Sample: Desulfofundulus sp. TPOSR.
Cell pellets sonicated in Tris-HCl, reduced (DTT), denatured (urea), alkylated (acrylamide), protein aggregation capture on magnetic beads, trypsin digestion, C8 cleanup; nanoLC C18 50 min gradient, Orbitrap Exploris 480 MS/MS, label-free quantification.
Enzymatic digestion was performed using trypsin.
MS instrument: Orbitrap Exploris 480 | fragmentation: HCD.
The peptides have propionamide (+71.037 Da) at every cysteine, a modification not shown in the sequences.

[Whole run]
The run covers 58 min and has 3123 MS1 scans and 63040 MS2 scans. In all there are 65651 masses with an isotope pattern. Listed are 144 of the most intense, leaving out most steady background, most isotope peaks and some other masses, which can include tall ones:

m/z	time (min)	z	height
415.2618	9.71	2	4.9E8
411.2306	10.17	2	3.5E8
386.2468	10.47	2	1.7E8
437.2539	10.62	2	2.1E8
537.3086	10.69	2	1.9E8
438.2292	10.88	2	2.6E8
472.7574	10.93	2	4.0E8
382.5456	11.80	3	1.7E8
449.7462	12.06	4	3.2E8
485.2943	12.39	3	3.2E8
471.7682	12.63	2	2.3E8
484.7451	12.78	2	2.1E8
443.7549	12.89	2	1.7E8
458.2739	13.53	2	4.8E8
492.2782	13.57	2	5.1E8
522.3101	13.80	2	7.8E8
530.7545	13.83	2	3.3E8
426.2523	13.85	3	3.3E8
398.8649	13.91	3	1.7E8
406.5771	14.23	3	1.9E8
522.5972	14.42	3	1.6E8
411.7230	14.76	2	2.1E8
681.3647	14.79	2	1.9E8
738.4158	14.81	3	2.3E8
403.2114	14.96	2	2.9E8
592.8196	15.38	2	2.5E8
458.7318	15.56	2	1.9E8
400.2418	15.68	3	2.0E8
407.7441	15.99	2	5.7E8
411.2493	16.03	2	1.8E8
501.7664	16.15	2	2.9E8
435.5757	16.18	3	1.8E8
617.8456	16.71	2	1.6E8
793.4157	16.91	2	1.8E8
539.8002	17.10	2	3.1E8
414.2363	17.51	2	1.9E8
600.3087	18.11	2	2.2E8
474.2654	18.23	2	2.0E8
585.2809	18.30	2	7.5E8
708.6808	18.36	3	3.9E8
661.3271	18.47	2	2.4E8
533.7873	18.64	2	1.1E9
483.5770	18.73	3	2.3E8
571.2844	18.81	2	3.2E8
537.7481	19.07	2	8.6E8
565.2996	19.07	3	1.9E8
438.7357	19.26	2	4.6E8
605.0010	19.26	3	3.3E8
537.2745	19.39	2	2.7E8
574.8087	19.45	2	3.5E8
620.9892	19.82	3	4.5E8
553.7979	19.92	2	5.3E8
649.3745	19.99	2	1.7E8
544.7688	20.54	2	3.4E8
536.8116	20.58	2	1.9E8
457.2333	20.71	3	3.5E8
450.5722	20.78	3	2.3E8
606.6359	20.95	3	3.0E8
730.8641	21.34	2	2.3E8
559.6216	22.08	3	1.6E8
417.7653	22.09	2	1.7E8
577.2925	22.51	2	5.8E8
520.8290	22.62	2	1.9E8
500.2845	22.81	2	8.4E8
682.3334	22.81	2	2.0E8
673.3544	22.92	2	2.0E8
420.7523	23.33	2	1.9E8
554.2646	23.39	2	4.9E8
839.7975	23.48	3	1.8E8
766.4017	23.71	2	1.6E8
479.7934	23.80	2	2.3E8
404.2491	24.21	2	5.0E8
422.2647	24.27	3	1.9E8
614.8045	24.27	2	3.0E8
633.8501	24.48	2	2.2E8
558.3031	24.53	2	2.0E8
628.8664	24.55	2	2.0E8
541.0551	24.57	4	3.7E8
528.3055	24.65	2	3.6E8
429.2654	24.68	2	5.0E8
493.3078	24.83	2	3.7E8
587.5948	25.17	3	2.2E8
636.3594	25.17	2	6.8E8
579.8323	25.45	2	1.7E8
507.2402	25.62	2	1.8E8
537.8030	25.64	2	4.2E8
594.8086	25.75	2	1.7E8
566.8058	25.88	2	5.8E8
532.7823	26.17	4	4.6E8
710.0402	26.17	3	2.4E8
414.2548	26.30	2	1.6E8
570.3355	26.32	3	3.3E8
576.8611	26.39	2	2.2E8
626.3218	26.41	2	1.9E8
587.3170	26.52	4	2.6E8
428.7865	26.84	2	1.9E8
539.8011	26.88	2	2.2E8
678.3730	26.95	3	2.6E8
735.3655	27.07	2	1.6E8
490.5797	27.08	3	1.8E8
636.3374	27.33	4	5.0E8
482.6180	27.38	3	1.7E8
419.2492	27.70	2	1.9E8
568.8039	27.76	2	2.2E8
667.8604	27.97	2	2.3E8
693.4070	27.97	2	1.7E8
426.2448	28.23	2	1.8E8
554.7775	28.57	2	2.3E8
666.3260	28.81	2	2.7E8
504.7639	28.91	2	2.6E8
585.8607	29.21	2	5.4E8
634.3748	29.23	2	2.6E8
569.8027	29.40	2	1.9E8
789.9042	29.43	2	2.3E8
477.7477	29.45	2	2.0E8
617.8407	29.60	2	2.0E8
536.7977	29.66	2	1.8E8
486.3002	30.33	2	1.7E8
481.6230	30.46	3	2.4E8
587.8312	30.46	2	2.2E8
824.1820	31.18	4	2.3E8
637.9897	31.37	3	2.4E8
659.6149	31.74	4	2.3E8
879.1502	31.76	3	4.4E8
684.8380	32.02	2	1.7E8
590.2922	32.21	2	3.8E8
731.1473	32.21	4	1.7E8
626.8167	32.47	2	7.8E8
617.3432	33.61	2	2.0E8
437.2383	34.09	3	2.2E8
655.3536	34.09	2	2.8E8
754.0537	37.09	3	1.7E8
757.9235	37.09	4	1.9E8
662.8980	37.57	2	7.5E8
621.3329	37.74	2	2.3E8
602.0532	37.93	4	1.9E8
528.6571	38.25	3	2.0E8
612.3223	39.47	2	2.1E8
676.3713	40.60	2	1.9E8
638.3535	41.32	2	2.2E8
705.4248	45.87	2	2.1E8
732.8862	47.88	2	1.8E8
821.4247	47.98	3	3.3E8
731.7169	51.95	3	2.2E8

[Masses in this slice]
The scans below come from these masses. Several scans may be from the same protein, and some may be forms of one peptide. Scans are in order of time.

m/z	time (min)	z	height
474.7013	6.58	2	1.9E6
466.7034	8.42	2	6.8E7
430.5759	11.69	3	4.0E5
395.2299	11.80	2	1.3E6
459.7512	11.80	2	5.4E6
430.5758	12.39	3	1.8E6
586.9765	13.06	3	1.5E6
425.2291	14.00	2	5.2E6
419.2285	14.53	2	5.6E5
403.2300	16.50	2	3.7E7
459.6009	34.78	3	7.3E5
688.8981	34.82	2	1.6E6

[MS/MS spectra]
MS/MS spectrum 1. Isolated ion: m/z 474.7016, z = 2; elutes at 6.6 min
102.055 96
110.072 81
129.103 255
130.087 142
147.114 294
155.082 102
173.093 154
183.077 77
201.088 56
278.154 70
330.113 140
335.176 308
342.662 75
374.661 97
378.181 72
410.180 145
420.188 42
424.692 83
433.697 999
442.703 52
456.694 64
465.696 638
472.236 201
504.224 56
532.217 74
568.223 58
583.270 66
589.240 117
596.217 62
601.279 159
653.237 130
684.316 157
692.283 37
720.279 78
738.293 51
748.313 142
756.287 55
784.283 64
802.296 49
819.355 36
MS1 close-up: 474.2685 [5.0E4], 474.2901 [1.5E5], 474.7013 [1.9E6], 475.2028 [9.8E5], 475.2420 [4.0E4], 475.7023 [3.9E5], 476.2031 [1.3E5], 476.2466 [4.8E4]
Peak assignments: a1 at 102.055, imm H at 110.072, y1-18 at 129.103, y1-17 at 130.087, y1 at 147.114, a2 at 173.093, b2-18 at 183.077, b2 at 201.088, y2 at 278.154, b3-18 at 330.113, y3 at 335.176, y6-64^2 at 342.662, y6^2 at 374.661, y7-64^2 at 378.181, y7^2 at 410.180, p-64^2 at 442.703, p-18^2 at 465.696, y4 at 472.236, y5-18 at 583.270, b5-18 at 596.217, y5 at 601.279, b6-18 at 653.237, y6-64 at 684.316, b7-64 at 738.293, y6 at 748.313, b7-18 at 784.283, b7 at 802.296, y7 at 819.355
Peptide matches:
1. EAM[+15.9949]EHGMK: 0.99
Source protein: Small ribosomal subunit protein uS11 (rpsK, A0A1M6GA75, Desulfofundulus thermosubterraneus)

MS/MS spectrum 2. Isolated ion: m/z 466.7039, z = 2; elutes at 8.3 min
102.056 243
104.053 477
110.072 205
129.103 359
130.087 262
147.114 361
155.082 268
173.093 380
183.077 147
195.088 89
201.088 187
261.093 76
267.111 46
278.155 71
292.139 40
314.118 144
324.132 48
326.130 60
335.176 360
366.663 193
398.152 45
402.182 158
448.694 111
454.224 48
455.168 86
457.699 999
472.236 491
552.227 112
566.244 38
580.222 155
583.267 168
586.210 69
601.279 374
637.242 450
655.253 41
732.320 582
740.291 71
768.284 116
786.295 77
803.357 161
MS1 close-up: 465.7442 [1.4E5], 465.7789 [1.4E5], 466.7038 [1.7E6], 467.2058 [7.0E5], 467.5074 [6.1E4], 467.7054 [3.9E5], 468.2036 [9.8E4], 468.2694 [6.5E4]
Relative to scan 1, this peptide measures about 16.00 Da lighter. Shared peaks include scan 1's b2, y1, y2, y3, y4 and y5. Moved by the same mass, divided by the ion's charge: that scan's b7 to 786.295, y6 to 732.320, y6^2 to 366.663, y7 to 803.357, y7^2 to 402.182.
Peak assignments: a1 at 102.056, imm M at 104.053, imm H at 110.072, y1-18 at 129.103, y1-17 at 130.087, y1 at 147.114, a2 at 173.093, b2-18 at 183.077, internal HG at 195.088, b2 at 201.088, internal ME at 261.093, internal EH at 267.111, y2 at 278.155, y5-18^2 at 292.139, b3-18 at 314.118, internal EHG at 324.132, internal HGM at 326.130, y3 at 335.176, y6^2 at 366.663, internal MEH at 398.152, y7^2 at 402.182, y4-18 at 454.224, p-18^2 at 457.699, y4 at 472.236, b5-18 at 580.222, y5-18 at 583.267, y5 at 601.279, b6-18 at 637.242, b6 at 655.253, y6 at 732.320, b7-18 at 768.284, b7 at 786.295, y7 at 803.357
Peptide matches:
1. EAMEHGMK: 0.99
Source protein: Small ribosomal subunit protein uS11 (rpsK, A0A1M6GA75, Desulfofundulus thermosubterraneus)

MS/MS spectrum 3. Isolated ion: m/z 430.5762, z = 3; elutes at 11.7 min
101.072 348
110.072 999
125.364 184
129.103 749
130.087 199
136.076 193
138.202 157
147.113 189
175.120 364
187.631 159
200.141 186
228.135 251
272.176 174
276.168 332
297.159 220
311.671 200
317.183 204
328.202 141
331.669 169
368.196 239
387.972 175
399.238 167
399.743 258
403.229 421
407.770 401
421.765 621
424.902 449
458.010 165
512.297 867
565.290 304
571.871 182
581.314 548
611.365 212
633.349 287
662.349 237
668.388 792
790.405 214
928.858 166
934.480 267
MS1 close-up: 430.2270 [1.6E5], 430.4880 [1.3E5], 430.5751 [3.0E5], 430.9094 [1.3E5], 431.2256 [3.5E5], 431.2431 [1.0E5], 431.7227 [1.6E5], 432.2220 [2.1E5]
Peak assignments: imm H at 110.072, y1 at 175.120, internal NI-28 at 200.141, internal NI at 228.135, b5^2 at 311.671, b6-17^2 at 331.669, y7^2 at 403.229, p-17^3 at 424.902, y4 at 512.297, y10^2 at 581.314, y5 at 611.365, y6 at 668.388
Peptide matches:
1. KNIEHGVAH[+15.9949]IR: 0.70
Source protein: Small ribosomal subunit protein uS11 (rpsK, A0A1M6GA75, Desulfofundulus thermosubterraneus), if the peptide is right

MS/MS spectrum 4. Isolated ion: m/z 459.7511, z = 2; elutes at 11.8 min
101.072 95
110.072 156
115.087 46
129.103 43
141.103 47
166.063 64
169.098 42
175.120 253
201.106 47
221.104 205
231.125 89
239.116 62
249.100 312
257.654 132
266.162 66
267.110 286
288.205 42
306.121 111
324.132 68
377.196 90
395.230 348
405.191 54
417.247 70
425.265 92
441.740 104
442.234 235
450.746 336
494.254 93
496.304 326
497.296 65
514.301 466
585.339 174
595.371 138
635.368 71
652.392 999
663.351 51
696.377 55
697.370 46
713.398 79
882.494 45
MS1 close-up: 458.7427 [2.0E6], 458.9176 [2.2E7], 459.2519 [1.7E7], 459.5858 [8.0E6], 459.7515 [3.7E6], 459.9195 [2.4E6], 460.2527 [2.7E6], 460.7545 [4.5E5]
Peak assignments: imm H at 110.072, y1 at 175.120, a2 at 239.116, b2-18 at 249.100, b2 at 267.110, y2 at 288.205, b3-18 at 306.121, b3 at 324.132, y7^2 at 395.230, b4-18 at 405.191, y3 at 425.265, p-18^2 at 450.746, y4 at 496.304, y5 at 595.371, y6-17 at 635.368, y6 at 652.392
Peptide matches:
1. EHGVAHIR: 0.99
Source protein: Small ribosomal subunit protein uS11 (rpsK, A0A1M6GA75, Desulfofundulus thermosubterraneus)

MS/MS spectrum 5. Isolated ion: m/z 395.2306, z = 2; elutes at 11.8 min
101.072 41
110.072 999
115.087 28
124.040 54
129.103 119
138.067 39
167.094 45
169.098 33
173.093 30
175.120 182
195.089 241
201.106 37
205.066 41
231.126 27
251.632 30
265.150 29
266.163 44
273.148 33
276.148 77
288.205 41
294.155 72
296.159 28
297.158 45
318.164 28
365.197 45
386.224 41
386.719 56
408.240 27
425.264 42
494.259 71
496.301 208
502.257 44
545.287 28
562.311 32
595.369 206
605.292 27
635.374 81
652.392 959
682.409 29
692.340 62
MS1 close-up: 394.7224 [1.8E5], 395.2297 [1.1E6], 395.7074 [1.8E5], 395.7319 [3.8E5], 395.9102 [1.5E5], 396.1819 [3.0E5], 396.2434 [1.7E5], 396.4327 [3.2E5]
Against scan 4, the neutral mass is about 129.04 Da lighter. The two peak together, so the shorter may have broken off the longer in the ion source. The peaks in common include scan 4's y1, y2, y3, y4, y5 and y6. Shifted by that mass: that scan's b3 to 195.089 (b2 here).
Peak assignments: imm H at 110.072, a2 at 167.094, y1 at 175.120, b2 at 195.089, b5^2 at 251.632, a3 at 266.163, b3-18 at 276.148, y2 at 288.205, b3 at 294.155, b4 at 365.197, p-18^2 at 386.224, p-17^2 at 386.719, y3-17 at 408.240, y3 at 425.264, y4 at 496.301, b5 at 502.257, y5 at 595.369, y6-17 at 635.374, y6 at 652.392
Peptide matches:
1. HGVAHIR: 0.99
Source protein: Small ribosomal subunit protein uS11 (rpsK, A0A1M6GA75, Desulfofundulus thermosubterraneus)

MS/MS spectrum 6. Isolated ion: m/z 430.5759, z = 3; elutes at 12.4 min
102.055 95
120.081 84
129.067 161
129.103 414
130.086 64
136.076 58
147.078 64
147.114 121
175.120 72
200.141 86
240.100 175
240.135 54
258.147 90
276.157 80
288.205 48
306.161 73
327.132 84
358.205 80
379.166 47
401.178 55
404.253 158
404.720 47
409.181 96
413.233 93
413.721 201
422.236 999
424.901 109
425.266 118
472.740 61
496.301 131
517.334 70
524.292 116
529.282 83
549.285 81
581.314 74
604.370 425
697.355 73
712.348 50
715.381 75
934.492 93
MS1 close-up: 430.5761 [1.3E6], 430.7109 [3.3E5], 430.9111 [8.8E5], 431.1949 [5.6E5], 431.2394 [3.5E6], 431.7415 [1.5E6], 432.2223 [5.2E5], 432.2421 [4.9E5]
Compared with scan 4, this peptide measures about 371.22 Da heavier. The peaks in common include scan 4's y1, y2, y3 and y4.
Peak assignments: imm E at 102.055, y1 at 175.120, y2 at 288.205, p-17^3 at 424.901, y3 at 425.266, y4 at 496.301, y9^2 at 524.292, y10^2 at 581.314, y8 at 934.492
Peptide matches:
1. KNIEH[+15.9949]GVAHIR: 0.70
Source protein: Small ribosomal subunit protein uS11 (rpsK, A0A1M6GA75, Desulfofundulus thermosubterraneus), if the peptide is right

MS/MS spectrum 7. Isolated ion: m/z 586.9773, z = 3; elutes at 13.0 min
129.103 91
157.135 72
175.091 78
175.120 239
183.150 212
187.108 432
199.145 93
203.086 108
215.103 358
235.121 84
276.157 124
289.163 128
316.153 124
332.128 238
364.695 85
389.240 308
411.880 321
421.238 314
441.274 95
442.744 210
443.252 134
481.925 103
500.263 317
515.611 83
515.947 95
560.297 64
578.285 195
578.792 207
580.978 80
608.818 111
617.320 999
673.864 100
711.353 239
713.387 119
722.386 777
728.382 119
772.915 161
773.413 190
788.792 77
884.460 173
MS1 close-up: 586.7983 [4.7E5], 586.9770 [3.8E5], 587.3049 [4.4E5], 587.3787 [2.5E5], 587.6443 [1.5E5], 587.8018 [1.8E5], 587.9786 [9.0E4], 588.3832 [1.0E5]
Peak assignments: y1 at 175.120, a2 at 187.108, b2 at 215.103, internal PH at 235.121, b3 at 316.153, y7^2 at 442.744, y12^3 at 481.925, y8^2 at 500.263, y13^3 at 515.611, y13^3+i at 515.947, p-18^3 at 580.978, y10^2 at 617.320, y11^2 at 673.864, y12^2 at 722.386, y13^2 at 772.915, y13^2+i at 773.413
Peptide matches:
1. DVTPIPHN[+0.9840]GCRPPKR: 0.95
Source protein: Small ribosomal subunit protein uS11 (rpsK, A0A1M6GA75, Desulfofundulus thermosubterraneus)

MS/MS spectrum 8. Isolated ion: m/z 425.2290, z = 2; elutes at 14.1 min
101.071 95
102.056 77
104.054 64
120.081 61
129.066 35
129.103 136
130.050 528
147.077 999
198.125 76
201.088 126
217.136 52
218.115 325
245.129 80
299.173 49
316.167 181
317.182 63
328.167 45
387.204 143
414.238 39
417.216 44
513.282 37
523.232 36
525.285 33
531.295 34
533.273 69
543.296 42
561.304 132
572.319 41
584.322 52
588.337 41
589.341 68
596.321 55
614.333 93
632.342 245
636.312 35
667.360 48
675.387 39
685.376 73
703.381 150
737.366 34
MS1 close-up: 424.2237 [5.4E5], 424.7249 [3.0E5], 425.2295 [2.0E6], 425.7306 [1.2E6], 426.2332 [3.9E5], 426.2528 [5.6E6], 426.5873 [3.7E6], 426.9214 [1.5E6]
Peak assignments: imm Q at 101.071, imm F at 120.081, y1-18 at 129.066, y1-17 at 130.050, y1 at 147.077, b2-18 at 198.125, y2-17 at 201.088, internal PF-28 at 217.136, y2 at 218.115, internal PF at 245.129, b3-18 at 299.173, internal PFA at 316.167, b3 at 317.182, internal PFAA at 387.204, b4 at 414.238, internal TPFA at 417.216, y5 at 533.273, b5-18 at 543.296, b5 at 561.304, b6-18 at 614.333, b6 at 632.342, a7 at 675.387, b7-18 at 685.376, b7 at 703.381
Peptide matches:
1. KSTPFAAQ: 0.99
Source protein: Small ribosomal subunit protein uS11 (rpsK, A0A1M6GA75, Desulfofundulus thermosubterraneus)

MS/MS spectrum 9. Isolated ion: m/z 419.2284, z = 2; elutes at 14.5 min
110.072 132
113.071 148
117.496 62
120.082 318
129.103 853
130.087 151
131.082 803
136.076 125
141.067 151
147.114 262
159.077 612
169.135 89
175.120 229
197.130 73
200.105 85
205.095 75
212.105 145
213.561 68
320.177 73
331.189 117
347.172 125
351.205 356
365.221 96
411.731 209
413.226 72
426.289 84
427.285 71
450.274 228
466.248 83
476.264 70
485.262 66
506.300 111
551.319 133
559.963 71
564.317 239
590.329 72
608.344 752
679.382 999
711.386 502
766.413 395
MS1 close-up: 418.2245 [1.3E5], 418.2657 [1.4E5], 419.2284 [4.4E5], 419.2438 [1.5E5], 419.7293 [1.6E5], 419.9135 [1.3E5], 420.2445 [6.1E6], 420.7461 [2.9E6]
Peak assignments: imm F at 120.082, y1-18 at 129.103, y1-17 at 130.087, a2 at 131.082, b2-18 at 141.067, y1 at 147.114, b2 at 159.077, b3-18 at 212.105, y7-18^2 at 331.189, y3 at 351.205, y4 at 450.274, y5 at 551.319, y6-18 at 590.329, y6 at 608.344, y7 at 679.382, y8 at 766.413
Peptide matches:
1. ASAGTVGFK: 0.99
Source protein: Small ribosomal subunit protein uS11 (rpsK, A0A1M6GA75, Desulfofundulus thermosubterraneus)

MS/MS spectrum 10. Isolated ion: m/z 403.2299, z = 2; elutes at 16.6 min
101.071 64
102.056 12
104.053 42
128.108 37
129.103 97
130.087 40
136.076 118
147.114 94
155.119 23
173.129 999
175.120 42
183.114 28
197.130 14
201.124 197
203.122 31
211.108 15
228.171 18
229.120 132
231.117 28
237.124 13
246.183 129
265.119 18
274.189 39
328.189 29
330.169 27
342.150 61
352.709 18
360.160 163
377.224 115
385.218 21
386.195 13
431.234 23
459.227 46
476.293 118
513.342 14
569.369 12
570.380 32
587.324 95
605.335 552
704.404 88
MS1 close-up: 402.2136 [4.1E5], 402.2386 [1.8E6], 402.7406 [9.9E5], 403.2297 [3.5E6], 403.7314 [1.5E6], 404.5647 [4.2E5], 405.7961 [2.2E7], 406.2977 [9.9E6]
Peak assignments: imm E at 102.056, imm M at 104.053, y1-18 at 129.103, y1-17 at 130.087, y1 at 147.114, a2 at 173.129, b2-18 at 183.114, b2 at 201.124, internal VM-28 at 203.122, internal VE-18 at 211.108, y2-18 at 228.171, internal VE at 229.120, internal VM at 231.117, y2 at 246.183, internal VEV at 328.189, b3 at 330.169, internal EVM-18 at 342.150, y6^2 at 352.709, internal EVM at 360.160, y3 at 377.224, internal VEVM at 459.227, y4 at 476.293, y5-18 at 587.324, y5 at 605.335, y6 at 704.404
Peptide matches:
1. TVEVMVK: 0.99
Source protein: Small ribosomal subunit protein uS11 (rpsK, A0A1M6GA75, Desulfofundulus thermosubterraneus)

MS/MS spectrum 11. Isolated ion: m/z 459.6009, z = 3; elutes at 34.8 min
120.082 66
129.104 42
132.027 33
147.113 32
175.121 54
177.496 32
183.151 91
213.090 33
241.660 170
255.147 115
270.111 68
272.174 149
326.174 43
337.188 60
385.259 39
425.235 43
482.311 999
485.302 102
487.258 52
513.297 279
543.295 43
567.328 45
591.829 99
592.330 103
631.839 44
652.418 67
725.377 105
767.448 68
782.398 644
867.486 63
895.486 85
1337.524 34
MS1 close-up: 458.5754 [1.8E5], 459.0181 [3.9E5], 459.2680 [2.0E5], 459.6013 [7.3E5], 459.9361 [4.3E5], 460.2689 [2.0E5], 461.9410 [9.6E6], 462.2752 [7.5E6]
Peak assignments: y1 at 175.121, internal PD at 213.090, y4^2 at 241.660, y2-17 at 255.147, internal PDG at 270.111, y2 at 272.174, internal LPD at 326.174, y3 at 385.259, y4 at 482.311, a4 at 485.302, b4 at 513.297, y6 at 652.418, b6 at 725.377, y7 at 767.448, b7 at 782.398, a8 at 867.486, b8 at 895.486
Peptide matches:
1. RGWLPDGLPLPR: 0.99
Source protein: ABC transporter ATP-binding protein (SAMN02745219_01112, A0A1M6E5T2, Desulfofundulus thermosubterraneus)

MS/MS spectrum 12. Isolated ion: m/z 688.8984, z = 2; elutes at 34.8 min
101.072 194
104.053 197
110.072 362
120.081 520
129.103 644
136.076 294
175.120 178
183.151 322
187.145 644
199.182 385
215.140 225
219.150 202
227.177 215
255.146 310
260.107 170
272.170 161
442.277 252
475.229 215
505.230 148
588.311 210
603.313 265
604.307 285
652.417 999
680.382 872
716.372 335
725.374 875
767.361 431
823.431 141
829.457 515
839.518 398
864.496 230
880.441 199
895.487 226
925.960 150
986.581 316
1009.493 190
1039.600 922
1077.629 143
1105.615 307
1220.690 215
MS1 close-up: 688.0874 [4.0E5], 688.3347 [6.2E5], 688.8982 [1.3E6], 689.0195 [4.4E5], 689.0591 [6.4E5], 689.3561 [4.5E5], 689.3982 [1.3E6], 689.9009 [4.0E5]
Same neutral mass as scan 11, in a different charge state and at about the same time. Shared peaks include that scan's b6, b8, y1, y2 and y6.
Peak assignments: y1 at 175.120, y2-17 at 255.146, y2 at 272.170, y6 at 652.417, p-17^2 at 680.382, b6 at 725.374, y8 at 864.496, b8 at 895.487, a10 at 1077.629, b10 at 1105.615, y11 at 1220.690
Peptide matches:
1. RGWLPDGLPLPR: 0.99
Source protein: ABC transporter ATP-binding protein (SAMN02745219_01112, A0A1M6E5T2, Desulfofundulus thermosubterraneus)

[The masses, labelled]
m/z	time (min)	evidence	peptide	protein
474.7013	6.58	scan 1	EAM[+15.9949]EHGMK	rpsK
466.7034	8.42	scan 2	EAMEHGMK	rpsK
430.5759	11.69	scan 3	KNIEHGVAH[+15.9949]IR (uncertain)	rpsK, if the peptide is right
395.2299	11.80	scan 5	HGVAHIR	rpsK
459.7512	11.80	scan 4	EHGVAHIR	rpsK
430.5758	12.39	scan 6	KNIEH[+15.9949]GVAHIR (uncertain)	rpsK, if the peptide is right
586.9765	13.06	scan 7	DVTPIPHN[+0.9840]GCRPPKR	rpsK
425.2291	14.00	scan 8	KSTPFAAQ	rpsK
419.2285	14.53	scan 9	ASAGTVGFK	rpsK
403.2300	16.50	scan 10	TVEVMVK	rpsK
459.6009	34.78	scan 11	RGWLPDGLPLPR	ABC transporter ATP-binding protein (A0A1M6E5T2)
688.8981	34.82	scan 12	RGWLPDGLPLPR	ABC transporter ATP-binding protein (A0A1M6E5T2)

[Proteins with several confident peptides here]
- Scans 1, 2, 4, 5, 7, 8, 9 and 10: 7 peptides of Small ribosomal subunit protein uS11 (rpsK, A0A1M6GA75, Desulfofundulus thermosubterraneus). These scans cover residues 17-24, 45-53, 57-64, 73-87 and 112-126 of its 129 residues. Scans 3 and 6 may belong here too.